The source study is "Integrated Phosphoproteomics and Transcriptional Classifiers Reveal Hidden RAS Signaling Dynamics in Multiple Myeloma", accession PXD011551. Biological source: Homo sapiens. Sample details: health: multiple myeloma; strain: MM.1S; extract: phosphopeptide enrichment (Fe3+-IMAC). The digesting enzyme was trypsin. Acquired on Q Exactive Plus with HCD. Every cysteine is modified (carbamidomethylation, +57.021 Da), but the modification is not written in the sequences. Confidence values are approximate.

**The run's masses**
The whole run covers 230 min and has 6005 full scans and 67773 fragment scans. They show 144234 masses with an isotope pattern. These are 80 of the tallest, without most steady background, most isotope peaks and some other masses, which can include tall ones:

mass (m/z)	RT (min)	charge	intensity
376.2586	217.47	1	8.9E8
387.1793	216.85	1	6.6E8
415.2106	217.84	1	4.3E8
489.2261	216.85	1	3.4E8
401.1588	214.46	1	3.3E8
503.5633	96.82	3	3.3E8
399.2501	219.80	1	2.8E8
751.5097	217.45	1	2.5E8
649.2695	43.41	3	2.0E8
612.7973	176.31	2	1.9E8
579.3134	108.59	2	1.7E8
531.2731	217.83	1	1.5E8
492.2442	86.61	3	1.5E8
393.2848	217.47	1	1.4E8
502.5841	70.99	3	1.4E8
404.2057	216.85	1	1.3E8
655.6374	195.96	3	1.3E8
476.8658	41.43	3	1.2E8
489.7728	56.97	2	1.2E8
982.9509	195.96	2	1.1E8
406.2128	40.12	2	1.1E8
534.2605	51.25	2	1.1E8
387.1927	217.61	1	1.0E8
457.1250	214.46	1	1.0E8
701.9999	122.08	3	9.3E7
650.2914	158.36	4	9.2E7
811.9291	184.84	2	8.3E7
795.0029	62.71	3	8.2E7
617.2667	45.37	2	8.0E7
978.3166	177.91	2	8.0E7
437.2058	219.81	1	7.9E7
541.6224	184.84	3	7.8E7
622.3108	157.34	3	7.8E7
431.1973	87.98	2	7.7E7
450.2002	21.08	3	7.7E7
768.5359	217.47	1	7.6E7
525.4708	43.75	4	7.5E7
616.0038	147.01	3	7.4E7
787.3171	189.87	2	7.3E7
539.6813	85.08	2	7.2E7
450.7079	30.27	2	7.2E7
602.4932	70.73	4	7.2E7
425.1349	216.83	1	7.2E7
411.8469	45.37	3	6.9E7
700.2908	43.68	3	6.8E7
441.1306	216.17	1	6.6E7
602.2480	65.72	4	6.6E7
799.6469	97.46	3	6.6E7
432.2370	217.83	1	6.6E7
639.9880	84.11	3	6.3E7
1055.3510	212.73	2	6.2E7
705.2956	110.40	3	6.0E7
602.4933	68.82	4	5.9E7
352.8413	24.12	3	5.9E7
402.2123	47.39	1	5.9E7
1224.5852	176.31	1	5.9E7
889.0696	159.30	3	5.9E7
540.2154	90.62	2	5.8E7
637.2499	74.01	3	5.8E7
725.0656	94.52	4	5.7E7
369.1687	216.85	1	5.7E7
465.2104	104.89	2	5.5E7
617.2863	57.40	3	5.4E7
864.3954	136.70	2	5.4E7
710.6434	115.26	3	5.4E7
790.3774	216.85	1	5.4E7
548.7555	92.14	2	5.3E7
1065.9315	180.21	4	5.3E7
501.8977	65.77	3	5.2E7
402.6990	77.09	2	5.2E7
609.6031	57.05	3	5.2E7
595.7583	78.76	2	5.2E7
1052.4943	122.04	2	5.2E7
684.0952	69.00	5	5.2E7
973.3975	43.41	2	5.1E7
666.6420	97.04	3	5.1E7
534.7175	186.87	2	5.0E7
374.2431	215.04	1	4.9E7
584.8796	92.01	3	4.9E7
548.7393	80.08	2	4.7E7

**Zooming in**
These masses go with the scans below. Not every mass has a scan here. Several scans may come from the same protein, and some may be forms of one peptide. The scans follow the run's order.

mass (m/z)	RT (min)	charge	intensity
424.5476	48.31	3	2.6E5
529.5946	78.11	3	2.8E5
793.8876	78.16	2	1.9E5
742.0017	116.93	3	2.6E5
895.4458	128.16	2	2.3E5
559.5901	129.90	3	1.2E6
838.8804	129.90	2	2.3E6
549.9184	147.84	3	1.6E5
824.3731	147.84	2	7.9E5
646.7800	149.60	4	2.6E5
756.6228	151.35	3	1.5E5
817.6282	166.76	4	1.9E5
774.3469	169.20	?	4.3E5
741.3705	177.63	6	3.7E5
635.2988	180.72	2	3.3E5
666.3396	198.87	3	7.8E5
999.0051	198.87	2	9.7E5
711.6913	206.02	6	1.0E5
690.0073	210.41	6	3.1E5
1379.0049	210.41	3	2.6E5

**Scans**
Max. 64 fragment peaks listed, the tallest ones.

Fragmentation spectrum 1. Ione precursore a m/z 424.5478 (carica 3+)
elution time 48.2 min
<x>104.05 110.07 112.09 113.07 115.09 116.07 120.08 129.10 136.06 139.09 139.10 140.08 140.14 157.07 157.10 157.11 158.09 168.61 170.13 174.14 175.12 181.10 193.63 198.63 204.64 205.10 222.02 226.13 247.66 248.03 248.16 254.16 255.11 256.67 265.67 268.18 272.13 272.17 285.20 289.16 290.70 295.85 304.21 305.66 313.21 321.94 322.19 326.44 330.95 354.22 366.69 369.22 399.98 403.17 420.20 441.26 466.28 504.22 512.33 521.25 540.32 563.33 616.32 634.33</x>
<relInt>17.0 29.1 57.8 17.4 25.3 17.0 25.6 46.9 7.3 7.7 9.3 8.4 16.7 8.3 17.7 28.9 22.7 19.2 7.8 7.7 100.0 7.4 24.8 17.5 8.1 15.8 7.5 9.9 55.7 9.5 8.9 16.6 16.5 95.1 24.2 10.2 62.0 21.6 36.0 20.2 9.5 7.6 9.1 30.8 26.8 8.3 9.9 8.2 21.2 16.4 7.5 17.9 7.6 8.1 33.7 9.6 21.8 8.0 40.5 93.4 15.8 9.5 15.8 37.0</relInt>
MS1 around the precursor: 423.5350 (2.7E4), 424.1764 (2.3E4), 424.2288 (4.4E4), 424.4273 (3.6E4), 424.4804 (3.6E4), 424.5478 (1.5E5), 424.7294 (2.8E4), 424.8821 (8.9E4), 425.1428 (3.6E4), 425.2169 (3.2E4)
Annotated peaks: imm M (104.05), imm R-NH3 (112.09), y1-H2O (157.11), y1-NH3 (158.09), y1 (175.12), b2-NH3 (268.18), y2-NH3 (272.13), b2 (285.20), y2 (289.16), b3-H3PO4 (354.22), y3-NH3 (403.17), y3 (420.20), b4-H3PO4 (441.26), y4-NH3 (504.22), y4 (521.25), b5-H3PO4 (540.32), y5-H2O (616.32), y5 (634.33)
Interpretation: RKS[+79.9663]SVLTMNR
Confidence: low, 60%
Also possible: RKSS[+79.9663]VLTMNR (low, 40%)
The doubt is over which residue is modified.
From: Origin recognition complex subunit 1 (ORC1, Q13415)

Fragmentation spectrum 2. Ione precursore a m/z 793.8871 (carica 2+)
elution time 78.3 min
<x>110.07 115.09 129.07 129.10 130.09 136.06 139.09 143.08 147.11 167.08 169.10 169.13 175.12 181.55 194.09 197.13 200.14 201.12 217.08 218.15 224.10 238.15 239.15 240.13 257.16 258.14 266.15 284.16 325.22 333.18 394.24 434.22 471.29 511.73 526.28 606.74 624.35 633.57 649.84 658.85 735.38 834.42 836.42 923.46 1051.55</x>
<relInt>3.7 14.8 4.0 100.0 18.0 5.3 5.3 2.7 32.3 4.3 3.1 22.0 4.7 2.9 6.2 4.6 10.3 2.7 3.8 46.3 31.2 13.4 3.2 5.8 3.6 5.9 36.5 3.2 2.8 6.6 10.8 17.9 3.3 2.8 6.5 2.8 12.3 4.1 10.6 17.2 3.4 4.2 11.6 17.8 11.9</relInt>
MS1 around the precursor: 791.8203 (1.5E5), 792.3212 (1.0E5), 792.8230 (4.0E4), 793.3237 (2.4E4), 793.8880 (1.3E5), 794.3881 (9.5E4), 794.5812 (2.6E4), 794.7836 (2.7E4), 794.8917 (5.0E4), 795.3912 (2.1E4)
Annotated peaks: y1-H2O (129.10), y1-NH3 (130.09), y1 (147.11), y2-H2O (200.14), y2-NH3 (201.12), y2 (218.15), internal PVK (325.22), y3 (333.18), y4 (434.22), b10-H2O++ (511.73), y10++ (526.28), y12++ (624.35), y13-H3PO4++ (658.85), y7 (735.38), y8 (836.42), y9 (923.46), y10 (1051.55)
Interpretation: ATS[+79.9663]PVKSTTSITDAK
Confidence: very high, 98%
From: Anillin (ANLN, Q9NQW6)

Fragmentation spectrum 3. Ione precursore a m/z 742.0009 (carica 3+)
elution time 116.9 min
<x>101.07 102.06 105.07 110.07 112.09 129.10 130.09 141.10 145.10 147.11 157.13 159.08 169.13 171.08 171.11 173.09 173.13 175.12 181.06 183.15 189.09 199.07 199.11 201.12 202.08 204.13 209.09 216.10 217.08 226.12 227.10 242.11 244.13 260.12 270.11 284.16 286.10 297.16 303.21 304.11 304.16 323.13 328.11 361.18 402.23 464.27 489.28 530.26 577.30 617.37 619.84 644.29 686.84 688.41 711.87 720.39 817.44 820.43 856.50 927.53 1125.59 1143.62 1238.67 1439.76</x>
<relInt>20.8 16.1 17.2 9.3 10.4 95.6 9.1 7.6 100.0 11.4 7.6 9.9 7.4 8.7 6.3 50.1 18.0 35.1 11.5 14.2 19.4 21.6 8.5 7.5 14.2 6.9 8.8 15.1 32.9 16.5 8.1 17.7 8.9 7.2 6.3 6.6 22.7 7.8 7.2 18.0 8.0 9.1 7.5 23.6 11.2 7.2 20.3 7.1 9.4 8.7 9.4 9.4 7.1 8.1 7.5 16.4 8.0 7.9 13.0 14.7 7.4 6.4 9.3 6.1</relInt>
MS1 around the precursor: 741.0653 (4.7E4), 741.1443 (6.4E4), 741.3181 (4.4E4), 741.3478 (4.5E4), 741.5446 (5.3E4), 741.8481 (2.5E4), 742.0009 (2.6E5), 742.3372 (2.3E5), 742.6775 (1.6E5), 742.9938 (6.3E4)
Annotated peaks: imm E (102.06), imm R-NH3 (112.09), a2 (145.10), b2 (173.09), y1 (175.12), b3-H2O (242.11), b3 (260.12), internal SES-H2O (286.10), internal SES (304.11), y2 (304.16), y3 (361.18), y9-H3PO4++ (464.27), y4 (489.28), y5 (617.37), y8-H3PO4 (856.50), y9-H3PO4 (927.53)
Interpretation: TASESIS[+79.9663]NLSEAGS[+79.9663]IKKGER
Confidence: low, 50%
Also possible: TASES[+79.9663]ISNLSEAGS[+79.9663]IKKGER (very low, 20%); TASESISNLS[+79.9663]EAGS[+79.9663]IKKGER (very low, 20%)
The doubt is over which residue is modified.
From: CAP-Gly domain-containing linker protein 1 (CLIP1, P30622)

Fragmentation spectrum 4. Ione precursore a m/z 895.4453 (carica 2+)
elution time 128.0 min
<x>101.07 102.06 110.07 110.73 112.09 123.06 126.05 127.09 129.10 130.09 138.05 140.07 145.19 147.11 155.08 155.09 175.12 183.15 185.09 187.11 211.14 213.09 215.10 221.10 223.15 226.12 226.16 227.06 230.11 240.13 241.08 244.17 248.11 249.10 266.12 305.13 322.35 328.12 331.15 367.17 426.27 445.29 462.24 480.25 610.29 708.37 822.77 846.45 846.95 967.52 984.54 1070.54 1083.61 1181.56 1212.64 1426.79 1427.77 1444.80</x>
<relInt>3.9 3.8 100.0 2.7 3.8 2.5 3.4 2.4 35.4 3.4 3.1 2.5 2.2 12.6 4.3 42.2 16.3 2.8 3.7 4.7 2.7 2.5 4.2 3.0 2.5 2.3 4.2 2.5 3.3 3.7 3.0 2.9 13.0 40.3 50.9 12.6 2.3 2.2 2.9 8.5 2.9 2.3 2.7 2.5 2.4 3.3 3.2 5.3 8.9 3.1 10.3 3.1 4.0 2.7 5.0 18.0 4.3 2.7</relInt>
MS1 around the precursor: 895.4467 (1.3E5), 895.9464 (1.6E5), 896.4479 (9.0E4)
Annotated peaks: imm Q (101.07), imm E (102.06), imm H (110.07), imm R-NH3 (112.09), y1-H2O (129.10), y1-NH3 (130.09), y1 (147.11), internal PL-CO (183.15), internal VS (187.11), internal PL (211.14), internal QT (230.11), b2-H2O (248.11), b2-NH3 (249.10), b2 (266.12), b3 (367.17), y4-H3PO4 (426.27), b4-H2O (462.24), b4 (480.25), b6 (708.37), y9-H3PO4 (984.54), y10-H3PO4 (1083.61), y13-H3PO4 (1426.79)
Interpretation: HQTLEVSLSRDS[+79.9663]PLK
Confidence: moderate, 70%
Also possible: HQTLEVSLS[+79.9663]RDSPLK (very low, 15%); HQTLEVS[+79.9663]LSRDSPLK (very low, 10%)
The doubt is over which residue is modified.
From: NFATC2-interacting protein (NFATC2IP, Q8NCF5)

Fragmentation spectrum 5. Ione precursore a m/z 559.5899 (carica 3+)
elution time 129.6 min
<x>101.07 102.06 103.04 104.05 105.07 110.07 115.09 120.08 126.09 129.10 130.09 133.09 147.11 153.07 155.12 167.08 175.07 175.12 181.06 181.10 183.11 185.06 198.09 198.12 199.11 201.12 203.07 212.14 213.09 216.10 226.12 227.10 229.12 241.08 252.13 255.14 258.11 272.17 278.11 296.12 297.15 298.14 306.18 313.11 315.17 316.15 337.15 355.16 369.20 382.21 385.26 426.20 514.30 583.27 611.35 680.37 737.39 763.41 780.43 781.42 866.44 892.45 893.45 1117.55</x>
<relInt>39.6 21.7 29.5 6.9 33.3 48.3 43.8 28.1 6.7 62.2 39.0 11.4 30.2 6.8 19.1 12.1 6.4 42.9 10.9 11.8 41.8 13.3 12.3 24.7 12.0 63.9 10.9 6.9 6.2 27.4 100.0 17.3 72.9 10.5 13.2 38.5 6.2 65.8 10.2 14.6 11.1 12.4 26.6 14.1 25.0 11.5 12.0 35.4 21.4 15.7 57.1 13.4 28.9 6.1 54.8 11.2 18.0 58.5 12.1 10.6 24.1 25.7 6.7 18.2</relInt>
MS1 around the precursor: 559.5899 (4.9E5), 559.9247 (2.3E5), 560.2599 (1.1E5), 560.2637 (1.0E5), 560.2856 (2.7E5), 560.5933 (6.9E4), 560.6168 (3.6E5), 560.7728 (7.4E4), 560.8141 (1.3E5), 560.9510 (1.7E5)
Annotated peaks: imm Q (101.07), imm E (102.06), y1 (175.12), a2 (201.12), b2 (229.12), y2-NH3 (255.14), y2 (272.17), b3-H2O (298.14), y5++ (306.18), b3 (316.15), internal PQE-H2O (337.15), internal PQE (355.16), y3 (385.26), b4-H2O (426.20), y4 (514.30), y5 (611.35), y6-H3PO4 (680.37), y7-H3PO4 (781.42)
Interpretation: LDSQPQETS[+79.9663]PELPR
Confidence: high, 85%
Also possible: LDSQPQET[+79.9663]SPELPR (very low, 10%)
The doubt is over which residue is modified.
From: TRAF-type zinc finger domain-containing protein 1 (TRAFD1, O14545)

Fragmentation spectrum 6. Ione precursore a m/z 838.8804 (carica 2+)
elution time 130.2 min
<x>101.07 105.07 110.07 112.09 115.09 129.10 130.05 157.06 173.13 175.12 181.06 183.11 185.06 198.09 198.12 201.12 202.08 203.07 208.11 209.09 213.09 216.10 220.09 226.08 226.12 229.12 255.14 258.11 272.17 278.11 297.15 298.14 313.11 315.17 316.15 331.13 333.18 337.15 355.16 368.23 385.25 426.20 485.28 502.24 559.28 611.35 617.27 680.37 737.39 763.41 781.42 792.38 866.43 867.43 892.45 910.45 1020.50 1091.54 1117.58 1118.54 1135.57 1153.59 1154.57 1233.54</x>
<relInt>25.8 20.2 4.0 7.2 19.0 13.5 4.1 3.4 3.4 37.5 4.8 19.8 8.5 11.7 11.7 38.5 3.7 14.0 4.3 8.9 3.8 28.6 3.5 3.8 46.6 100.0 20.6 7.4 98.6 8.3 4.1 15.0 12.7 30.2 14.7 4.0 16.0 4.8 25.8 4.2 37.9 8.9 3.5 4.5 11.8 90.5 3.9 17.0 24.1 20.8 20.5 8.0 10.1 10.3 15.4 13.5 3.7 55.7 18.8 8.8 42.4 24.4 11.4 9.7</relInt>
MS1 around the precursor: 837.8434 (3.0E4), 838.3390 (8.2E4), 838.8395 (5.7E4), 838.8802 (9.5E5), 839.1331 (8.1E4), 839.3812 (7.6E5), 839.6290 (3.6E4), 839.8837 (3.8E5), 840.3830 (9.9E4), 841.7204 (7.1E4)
Same neutral mass as scan 5, at another charge. Recurring here: that scan's b2, b3, y1, y2, y3 and y5.
Annotated peaks: imm Q (101.07), imm R-NH3 (112.09), y1 (175.12), internal DS-H2O (185.06), internal SQ-H2O (198.09), internal QP-CO (198.12), a2 (201.12), internal DS (203.07), internal SQ (216.10), internal QP (226.12), b2 (229.12), y2-NH3 (255.14), internal QE (258.11), y2 (272.17), b3-H2O (298.14), internal DSQ-H2O (313.11), b3 (316.15), internal DSQ (331.13), internal PQE-H2O (337.15), internal PQE (355.16), y3-NH3 (368.23), y3 (385.25), b4-H2O (426.20), y5 (611.35), y6-H3PO4 (680.37), y7-H3PO4 (781.42), y8-H3PO4 (910.45), y10-H3PO4 (1135.57), y10 (1233.54)
Interpretation: LDSQPQETS[+79.9663]PELPR
Confidence: very high, 98%
From: TRAF-type zinc finger domain-containing protein 1 (TRAFD1, O14545)

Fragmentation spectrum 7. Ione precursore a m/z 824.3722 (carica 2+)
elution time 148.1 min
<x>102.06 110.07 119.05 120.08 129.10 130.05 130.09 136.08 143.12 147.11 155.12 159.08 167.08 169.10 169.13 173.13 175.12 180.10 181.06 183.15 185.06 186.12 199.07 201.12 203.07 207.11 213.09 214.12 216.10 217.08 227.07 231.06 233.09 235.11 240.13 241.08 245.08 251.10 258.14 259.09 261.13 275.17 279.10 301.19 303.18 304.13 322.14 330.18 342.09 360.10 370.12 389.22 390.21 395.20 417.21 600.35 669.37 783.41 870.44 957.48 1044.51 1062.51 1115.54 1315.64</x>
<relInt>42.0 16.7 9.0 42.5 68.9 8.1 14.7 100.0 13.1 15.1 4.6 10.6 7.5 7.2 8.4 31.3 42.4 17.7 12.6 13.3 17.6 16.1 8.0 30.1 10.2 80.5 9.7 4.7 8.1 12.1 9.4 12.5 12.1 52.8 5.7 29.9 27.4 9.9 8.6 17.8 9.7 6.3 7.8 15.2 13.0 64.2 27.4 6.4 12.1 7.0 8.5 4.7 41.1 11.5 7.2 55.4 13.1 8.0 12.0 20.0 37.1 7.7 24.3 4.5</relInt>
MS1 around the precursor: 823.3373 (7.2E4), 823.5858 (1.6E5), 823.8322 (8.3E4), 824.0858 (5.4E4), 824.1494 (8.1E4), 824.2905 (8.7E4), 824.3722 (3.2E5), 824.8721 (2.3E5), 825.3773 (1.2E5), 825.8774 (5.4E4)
Annotated peaks: imm F (120.08), internal AS (159.08), internal SL-CO (173.13), y1 (175.12), internal SL (201.12), a2 (207.11), internal SQ (216.10), b2 (235.11), y2 (303.18), b3-H2O (304.13), b3 (322.14), y3 (390.21), b4-H2O (417.21), y5 (600.35), y6-H3PO4 (669.37), y7-H3PO4 (783.41), y8-H3PO4 (870.44), y9-H3PO4 (957.48), y10-H3PO4 (1044.51), y11-H3PO4 (1115.54)
Interpretation: SFSLASSSNS[+79.9663]PISQR
Confidence: very high, 98%
From: Oxysterol-binding protein-related protein 11 (OSBPL11, Q9BXB4)

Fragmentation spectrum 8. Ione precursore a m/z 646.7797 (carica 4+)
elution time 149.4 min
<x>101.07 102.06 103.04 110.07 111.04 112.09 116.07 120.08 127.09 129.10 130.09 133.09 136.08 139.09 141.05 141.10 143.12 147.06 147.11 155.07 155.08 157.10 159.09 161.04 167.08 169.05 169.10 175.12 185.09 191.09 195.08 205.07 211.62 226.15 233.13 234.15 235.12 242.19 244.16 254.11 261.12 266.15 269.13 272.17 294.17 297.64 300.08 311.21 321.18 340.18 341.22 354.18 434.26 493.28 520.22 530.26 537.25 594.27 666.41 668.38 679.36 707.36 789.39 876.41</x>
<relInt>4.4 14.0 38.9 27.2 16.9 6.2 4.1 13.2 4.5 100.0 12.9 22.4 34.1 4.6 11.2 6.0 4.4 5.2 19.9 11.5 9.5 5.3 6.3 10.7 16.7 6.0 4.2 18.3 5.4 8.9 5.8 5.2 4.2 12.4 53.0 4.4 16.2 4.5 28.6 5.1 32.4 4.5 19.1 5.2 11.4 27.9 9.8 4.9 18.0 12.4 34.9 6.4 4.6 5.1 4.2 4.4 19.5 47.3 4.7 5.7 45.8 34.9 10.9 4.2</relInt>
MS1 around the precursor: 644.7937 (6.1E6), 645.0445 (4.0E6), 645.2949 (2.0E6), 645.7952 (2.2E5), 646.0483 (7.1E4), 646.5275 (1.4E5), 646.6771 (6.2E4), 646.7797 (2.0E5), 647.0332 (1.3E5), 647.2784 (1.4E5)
Annotated peaks: imm Q (101.07), imm H (110.07), imm R-NH3 (112.09), y1-H2O (129.10), y1-NH3 (130.09), imm Y (136.08), y1 (147.11), b3++ (211.62), y2 (234.15), b4++ (269.13), b2 (294.17), b5++ (297.64), y3 (321.18), b6++ (354.18), y4 (434.26), b4-NH3 (520.22), b4 (537.25), b5 (594.27), y6 (668.38), a6 (679.36), b6 (707.36)
Interpretation: RHQDGLPYIDDS[+79.9663]PSSS[+79.9663]PHLSSK with an M+1 precursor
Confidence: very low, 35%
Also possible: RHQDGLPY[+79.9663]IDDSPSSS[+79.9663]PHLSSK with an M+1 precursor (very low, 10%); RHQDGLPYIDDSPS[+79.9663]SS[+79.9663]PHLSSK with an M+1 precursor (very low, 10%); RHQDGLPYIDDS[+79.9663]PS[+79.9663]SSPHLSSK with an M+1 precursor (very low, 10%)
The doubt is over which residue is modified.
From: Breakpoint cluster region protein (BCR, P11274), if the peptide is right

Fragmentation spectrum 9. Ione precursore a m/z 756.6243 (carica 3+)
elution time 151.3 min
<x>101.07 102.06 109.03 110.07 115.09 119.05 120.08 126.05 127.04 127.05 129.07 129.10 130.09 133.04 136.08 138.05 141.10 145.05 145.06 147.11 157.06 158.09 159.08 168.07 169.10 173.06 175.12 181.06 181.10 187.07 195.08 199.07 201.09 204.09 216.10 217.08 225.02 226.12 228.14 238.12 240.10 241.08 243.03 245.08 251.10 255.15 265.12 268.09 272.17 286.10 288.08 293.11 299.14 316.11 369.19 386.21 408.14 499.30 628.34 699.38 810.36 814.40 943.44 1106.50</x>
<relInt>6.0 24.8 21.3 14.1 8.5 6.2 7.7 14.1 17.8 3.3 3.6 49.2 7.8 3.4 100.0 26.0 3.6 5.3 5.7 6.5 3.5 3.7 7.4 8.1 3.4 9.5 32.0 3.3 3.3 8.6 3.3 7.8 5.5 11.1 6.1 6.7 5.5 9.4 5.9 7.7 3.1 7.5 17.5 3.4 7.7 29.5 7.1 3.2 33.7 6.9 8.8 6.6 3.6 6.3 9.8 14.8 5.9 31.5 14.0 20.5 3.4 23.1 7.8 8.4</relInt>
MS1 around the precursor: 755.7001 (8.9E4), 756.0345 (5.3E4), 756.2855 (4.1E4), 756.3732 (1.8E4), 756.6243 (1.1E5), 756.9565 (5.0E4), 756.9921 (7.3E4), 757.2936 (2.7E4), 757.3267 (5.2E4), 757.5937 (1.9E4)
Annotated peaks: imm E (102.06), imm C(cam) (133.04), imm Y (136.08), internal DG-CO (145.06), b2-H3PO4 (157.06), y1-NH3 (158.09), internal DA-CO (159.08), internal DG (173.06), y1 (175.12), internal DA (187.07), internal ES-H2O (199.07), internal AE (201.09), internal ES (217.08), internal LN (228.14), internal ED (245.08), y2-NH3 (255.15), internal YE-CO (265.12), y2 (272.17), b3-H3PO4 (286.10), internal DGD (288.08), internal YE (293.11), internal EDA (316.11), y3-NH3 (369.19), y3 (386.21), internal DYE (408.14), y4 (499.30), y5 (628.34), y6 (699.38), y7 (814.40), y8 (943.44), y9 (1106.50)
Interpretation: SS[+79.9663]ESSCGVDGDYEDAELNPR with an M+1 precursor
Confidence: very low, 35%
Also possible: S[+79.9663]SESSCGVDGDYEDAELNPR with an M+1 precursor (very low, 25%); SSESS[+79.9663]CGVDGDYEDAELNPR with an M+1 precursor (very low, 20%); SSES[+79.9663]SCGVDGDYEDAELNPR with an M+1 precursor (very low, 15%)
The doubt is over which residue is modified.
From: Breakpoint cluster region protein (BCR, P11274)

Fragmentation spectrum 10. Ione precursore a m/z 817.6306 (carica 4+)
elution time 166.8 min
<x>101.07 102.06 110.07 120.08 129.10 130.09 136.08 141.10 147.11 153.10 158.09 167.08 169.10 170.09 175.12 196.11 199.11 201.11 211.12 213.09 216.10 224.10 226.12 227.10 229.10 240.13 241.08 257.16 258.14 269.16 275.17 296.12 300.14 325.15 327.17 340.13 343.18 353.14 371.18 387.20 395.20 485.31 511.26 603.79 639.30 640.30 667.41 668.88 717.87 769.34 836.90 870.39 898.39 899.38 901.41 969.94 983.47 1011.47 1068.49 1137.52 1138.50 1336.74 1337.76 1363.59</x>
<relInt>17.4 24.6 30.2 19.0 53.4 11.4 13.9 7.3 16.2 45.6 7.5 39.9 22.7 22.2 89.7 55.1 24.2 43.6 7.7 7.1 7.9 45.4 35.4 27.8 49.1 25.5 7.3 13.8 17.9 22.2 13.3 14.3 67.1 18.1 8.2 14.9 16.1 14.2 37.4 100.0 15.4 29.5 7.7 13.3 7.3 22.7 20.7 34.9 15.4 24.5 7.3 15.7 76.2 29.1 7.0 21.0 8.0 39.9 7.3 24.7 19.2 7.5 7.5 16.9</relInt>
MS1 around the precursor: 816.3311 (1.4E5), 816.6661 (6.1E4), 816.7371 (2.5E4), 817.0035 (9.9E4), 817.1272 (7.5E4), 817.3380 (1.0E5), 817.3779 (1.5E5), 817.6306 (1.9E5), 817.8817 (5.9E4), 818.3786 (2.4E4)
Annotated peaks: imm Q (101.07), imm E (102.06), y1-H2O (129.10), y1-NH3 (130.09), y1 (147.11), b2-NH3 (211.12), internal AAP (240.13), y2-H2O (257.16), y2-NH3 (258.14), y2 (275.17), internal PMA (300.14), internal APAS (327.17), internal PMAA (371.18), y4 (485.31), b5 (511.26), b6 (640.30), y6-H3PO4 (667.41), y13-H3PO4++ (668.88), y13++ (717.87), b7 (769.34), a8 (870.39), b8 (898.39), a9 (983.47), b9 (1011.47), b10 (1068.49), b11-H3PO4 (1137.52), y13-H3PO4 (1336.74), b13-H3PO4 (1363.59)
Interpretation: ARGPEEEEIGS[+79.9663]PEPMAAPASASQKLS[+79.9663]PLQK with an M+2 precursor
Confidence: moderate, 80%
Also possible: ARGPEEEEIGS[+79.9663]PEPMAAPAS[+79.9663]ASQKLSPLQK with an M+2 precursor (very low, 5%)
The doubt is over which residue is modified.
From: Kinesin-like protein KIF22 (KIF22, Q14807)

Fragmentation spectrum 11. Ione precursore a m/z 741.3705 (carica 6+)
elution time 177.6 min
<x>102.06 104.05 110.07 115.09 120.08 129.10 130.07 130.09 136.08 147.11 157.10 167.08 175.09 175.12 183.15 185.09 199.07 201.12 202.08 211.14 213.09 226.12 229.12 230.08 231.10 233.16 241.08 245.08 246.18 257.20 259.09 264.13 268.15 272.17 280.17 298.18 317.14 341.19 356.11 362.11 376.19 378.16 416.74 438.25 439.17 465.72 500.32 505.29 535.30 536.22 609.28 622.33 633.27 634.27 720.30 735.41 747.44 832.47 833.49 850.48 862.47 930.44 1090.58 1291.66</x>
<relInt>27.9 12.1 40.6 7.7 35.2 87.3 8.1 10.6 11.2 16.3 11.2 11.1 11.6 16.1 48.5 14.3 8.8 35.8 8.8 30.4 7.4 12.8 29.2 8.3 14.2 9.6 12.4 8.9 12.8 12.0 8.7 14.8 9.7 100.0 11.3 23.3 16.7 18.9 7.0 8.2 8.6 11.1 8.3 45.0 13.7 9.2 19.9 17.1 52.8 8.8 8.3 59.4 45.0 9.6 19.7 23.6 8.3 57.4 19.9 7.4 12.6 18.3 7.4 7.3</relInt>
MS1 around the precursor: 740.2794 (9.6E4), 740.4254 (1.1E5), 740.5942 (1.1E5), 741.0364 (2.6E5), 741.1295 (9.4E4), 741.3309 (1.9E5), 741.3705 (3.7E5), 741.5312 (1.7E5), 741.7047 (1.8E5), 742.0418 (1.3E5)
Annotated peaks: no assignments
Interpretation: no reliable match

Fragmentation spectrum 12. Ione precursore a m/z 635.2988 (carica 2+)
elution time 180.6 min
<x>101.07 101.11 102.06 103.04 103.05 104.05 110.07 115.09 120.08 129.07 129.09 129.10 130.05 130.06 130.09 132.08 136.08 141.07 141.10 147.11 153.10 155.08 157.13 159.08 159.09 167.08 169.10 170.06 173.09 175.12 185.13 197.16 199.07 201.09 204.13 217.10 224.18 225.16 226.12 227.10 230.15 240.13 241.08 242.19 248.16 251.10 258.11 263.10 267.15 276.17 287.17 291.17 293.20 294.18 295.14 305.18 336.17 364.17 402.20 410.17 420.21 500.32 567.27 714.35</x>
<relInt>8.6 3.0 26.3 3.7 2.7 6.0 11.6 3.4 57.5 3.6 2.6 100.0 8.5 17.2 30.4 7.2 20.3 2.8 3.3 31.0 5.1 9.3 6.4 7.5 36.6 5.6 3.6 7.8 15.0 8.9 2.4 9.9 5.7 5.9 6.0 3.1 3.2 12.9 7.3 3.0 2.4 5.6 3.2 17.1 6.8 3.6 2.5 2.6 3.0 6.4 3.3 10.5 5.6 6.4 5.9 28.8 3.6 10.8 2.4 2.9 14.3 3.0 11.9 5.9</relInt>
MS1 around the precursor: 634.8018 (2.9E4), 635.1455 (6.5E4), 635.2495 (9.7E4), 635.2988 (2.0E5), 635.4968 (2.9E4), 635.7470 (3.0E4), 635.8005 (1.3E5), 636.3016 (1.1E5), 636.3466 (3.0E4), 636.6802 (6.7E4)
Annotated peaks: a1 (101.11), imm F (120.08), y1-H2O (129.10), y1-NH3 (130.09), y1 (147.11), b2-H2O (224.18), b2-NH3 (225.16), y2-H2O (230.15), b2 (242.19), y2 (248.16), y3-H2O (287.17), y3 (305.18), y4-H2O (402.20), internal FFD (410.17), y4 (420.21), y5 (567.27), y6 (714.35)
Interpretation: KLS[+79.9663]FFFDGTK
Confidence: very high, 99%
From: NFATC2-interacting protein (NFATC2IP, Q8NCF5)

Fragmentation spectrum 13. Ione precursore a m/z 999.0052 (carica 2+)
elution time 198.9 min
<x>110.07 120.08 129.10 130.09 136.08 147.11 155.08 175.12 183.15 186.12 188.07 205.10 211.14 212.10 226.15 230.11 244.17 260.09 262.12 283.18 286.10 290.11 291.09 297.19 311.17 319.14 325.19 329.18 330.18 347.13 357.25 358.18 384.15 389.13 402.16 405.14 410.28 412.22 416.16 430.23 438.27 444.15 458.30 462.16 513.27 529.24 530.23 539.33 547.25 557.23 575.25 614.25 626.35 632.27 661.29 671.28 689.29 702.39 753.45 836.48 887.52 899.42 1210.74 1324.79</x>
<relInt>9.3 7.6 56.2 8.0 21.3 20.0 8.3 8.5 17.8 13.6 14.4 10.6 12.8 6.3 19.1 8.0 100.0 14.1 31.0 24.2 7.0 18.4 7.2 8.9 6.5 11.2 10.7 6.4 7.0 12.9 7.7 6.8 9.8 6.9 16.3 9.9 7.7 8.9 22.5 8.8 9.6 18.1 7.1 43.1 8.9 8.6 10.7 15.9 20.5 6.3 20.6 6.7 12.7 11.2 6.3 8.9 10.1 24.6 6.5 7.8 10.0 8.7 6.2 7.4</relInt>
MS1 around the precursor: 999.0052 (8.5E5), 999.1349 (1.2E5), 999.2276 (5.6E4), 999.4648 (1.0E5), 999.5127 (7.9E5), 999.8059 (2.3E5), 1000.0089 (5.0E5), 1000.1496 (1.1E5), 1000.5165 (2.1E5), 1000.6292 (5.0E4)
Annotated peaks: y1-H2O (129.10), y1-NH3 (130.09), imm Y (136.08), y1 (147.11), internal GGP (212.10), y2-H2O (226.15), y2 (244.17), b3-H3PO4 (290.11), internal TQV-H2O (311.17), internal LGGP (325.19), internal TQV (329.18), b4-H3PO4 (347.13), y3 (357.25), internal TTQV (430.23), y4 (458.30), b5-H3PO4 (462.16), b6-H3PO4 (575.25), b7-H3PO4 (632.27), b8-H3PO4 (689.29), y8 (887.52), b10-H3PO4 (899.42), y11 (1210.74), y13 (1324.79)
Interpretation: GS[+79.9663]YGDLGGPIITTQVTIPK
Confidence: very high, 99%
From: Heterogeneous nuclear ribonucleoprotein K (HNRNPK, P61978)

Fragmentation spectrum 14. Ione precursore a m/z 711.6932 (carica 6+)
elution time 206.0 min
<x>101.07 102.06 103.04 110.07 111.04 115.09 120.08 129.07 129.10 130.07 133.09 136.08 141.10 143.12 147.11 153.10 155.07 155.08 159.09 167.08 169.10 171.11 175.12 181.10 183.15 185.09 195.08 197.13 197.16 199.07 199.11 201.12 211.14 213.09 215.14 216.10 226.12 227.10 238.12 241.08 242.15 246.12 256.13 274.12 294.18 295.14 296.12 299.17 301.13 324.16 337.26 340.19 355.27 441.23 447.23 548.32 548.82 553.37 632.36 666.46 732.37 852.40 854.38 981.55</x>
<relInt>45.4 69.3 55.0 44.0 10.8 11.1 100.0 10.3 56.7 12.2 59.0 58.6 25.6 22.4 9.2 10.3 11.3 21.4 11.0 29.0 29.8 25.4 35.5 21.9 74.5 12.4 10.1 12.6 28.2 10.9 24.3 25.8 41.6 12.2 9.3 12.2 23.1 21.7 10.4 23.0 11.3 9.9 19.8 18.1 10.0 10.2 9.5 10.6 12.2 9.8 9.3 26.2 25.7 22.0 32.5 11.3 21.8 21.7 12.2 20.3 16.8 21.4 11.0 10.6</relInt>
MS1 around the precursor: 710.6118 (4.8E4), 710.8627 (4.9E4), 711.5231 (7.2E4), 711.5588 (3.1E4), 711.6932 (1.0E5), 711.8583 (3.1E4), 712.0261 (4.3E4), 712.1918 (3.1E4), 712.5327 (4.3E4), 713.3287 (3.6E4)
Annotated peaks: no assignments
Interpretation: no peptide assigned

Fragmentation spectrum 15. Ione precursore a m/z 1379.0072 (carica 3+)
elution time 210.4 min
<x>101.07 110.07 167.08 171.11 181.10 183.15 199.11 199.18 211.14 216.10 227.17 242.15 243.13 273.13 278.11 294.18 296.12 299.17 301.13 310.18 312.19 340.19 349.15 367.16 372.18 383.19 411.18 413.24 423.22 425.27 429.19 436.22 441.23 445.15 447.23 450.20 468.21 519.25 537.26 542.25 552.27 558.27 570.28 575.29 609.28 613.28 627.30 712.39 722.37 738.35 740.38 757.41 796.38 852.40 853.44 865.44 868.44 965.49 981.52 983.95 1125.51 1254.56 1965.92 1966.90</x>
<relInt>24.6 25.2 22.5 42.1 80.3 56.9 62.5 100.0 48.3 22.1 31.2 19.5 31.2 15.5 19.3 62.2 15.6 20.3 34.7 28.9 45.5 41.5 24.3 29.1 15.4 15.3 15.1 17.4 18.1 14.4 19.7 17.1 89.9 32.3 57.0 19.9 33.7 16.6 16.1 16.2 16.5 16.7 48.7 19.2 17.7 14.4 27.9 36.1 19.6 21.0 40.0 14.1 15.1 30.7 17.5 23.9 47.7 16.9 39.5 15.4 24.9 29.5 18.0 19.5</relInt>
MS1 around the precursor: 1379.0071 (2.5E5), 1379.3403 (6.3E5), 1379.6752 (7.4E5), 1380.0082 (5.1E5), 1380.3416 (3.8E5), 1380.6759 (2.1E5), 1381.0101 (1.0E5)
Annotated peaks: imm Q (101.07), imm H (110.07), a2 (199.18), b2 (227.17), internal IPT-H2O (294.18), internal GLQ (299.17), y2 (310.18), internal IPT (312.19), internal PLE (340.19), internal LEE (372.18), b4 (425.27), internal YQH (429.19), internal PTLE (441.23), y3 (447.23), internal LNYQ (519.25), y4-NH3 (558.27), internal PTLEE (570.28), y4 (575.29), internal PLESDA (613.28), internal PTLEEG (627.30), y5 (738.35), y6 (852.40), y7 (965.49), y8 (1125.51), y9 (1254.56)
Interpretation: IIPTLEEGLQLPS[+79.9663]PTATSQLPLESDAVECLNYQHYK
Confidence: moderate, 65%
Also possible: IIPTLEEGLQLPSPTATS[+79.9663]QLPLESDAVECLNYQHYK (very low, 10%); IIPTLEEGLQLPSPT[+79.9663]ATSQLPLESDAVECLNYQHYK (very low, 5%)
The doubt is over which residue is modified.
From: Heterogeneous nuclear ribonucleoprotein K (HNRNPK, P61978), if the peptide is right

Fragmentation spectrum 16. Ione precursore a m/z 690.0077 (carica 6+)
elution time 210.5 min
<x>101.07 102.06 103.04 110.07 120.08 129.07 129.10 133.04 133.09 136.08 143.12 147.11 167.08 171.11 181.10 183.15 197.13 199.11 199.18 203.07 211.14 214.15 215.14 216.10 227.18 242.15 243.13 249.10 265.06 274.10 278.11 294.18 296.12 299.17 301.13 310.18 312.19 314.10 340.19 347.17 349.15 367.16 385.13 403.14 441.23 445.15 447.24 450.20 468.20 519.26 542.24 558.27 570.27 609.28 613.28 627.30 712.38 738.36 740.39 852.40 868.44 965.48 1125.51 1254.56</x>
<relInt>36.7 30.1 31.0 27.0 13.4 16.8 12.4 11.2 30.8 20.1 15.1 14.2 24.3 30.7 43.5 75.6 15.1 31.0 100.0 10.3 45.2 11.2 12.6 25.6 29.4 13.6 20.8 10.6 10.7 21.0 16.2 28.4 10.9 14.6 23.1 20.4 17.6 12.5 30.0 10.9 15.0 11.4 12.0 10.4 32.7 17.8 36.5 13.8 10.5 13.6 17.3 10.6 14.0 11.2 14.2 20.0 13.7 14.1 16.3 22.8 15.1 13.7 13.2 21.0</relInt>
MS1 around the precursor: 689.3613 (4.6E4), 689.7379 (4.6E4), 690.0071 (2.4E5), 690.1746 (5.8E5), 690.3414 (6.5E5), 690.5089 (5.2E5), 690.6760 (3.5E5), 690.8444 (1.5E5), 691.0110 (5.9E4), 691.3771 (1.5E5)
Annotated peaks: imm Q (101.07), imm E (102.06), imm H (110.07), y1-H2O (129.10), imm C(cam) (133.04), imm Y (136.08), y1 (147.11), a2 (199.18), b2 (227.18), internal SDA (274.10), internal IPT-H2O (294.18), internal GLQ (299.17), y2 (310.18), internal IPT (312.19), internal PLE (340.19), internal ESDA (403.14), internal PTLE (441.23), y3 (447.24), y4-NH3 (558.27), internal PTLEE (570.27), internal PLESDA (613.28), internal PTLEEG (627.30), y5 (738.36), y6 (852.40), y7 (965.48), y8 (1125.51), y9 (1254.56)
Interpretation: IIPTLEEGLQLPS[+79.9663]PTATSQLPLESDAVECLNYQHYK
Confidence: low, 55%
Also possible: IIPT[+79.9663]LEEGLQLPSPTATSQLPLESDAVECLNYQHYK (very low, 10%); IIPTLEEGLQLPSPTATS[+79.9663]QLPLESDAVECLNYQHYK (very low, 10%); IIPTLEEGLQLPSPT[+79.9663]ATSQLPLESDAVECLNYQHYK (very low, 5%)
The doubt is over which residue is modified.
From: Heterogeneous nuclear ribonucleoprotein K (HNRNPK, P61978), if the peptide is right

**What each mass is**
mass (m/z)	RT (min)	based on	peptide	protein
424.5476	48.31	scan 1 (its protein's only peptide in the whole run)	RKS[+79.9663]SVLTMNR (site uncertain)	ORC1 (rests on one peptide)
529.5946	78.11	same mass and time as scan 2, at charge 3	ATS[+79.9663]PVKSTTSITDAK	ANLN
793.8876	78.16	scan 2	ATS[+79.9663]PVKSTTSITDAK	ANLN
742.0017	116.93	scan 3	TASESIS[+79.9663]NLSEAGS[+79.9663]IKKGER (site uncertain)	CLIP1
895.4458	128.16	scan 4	HQTLEVSLSRDS[+79.9663]PLK (site uncertain)	NFATC2IP
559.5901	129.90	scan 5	LDSQPQETS[+79.9663]PELPR (site uncertain)	TRAFD1
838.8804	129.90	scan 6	LDSQPQETS[+79.9663]PELPR	TRAFD1
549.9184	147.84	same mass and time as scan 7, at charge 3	SFSLASSSNS[+79.9663]PISQR	OSBPL11
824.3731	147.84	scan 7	SFSLASSSNS[+79.9663]PISQR	OSBPL11
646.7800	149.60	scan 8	RHQDGLPYIDDS[+79.9663]PSSS[+79.9663]PHLSSK with an M+1 precursor (only a guess)	BCR, if the peptide is right
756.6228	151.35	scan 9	SS[+79.9663]ESSCGVDGDYEDAELNPR with an M+1 precursor (site uncertain)	BCR
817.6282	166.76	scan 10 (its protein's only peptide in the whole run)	ARGPEEEEIGS[+79.9663]PEPMAAPASASQKLS[+79.9663]PLQK with an M+2 precursor (site uncertain)	KIF22 (rests on one peptide)
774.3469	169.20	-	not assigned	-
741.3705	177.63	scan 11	not assigned	-
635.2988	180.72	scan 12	KLS[+79.9663]FFFDGTK	NFATC2IP
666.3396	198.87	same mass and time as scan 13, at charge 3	GS[+79.9663]YGDLGGPIITTQVTIPK	HNRNPK
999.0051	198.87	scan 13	GS[+79.9663]YGDLGGPIITTQVTIPK	HNRNPK
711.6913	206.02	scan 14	not assigned	-
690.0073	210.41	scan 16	IIPTLEEGLQLPS[+79.9663]PTATSQLPLESDAVECLNYQHYK (uncertain)	HNRNPK, if the peptide is right
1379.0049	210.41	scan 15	IIPTLEEGLQLPS[+79.9663]PTATSQLPLESDAVECLNYQHYK (uncertain)	HNRNPK, if the peptide is right

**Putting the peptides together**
- Scans 4 and 12: 2 peptides of NFATC2-interacting protein (NFATC2IP, Q8NCF5). These scans cover residues 358-372 and 388-397 of its 419 residues.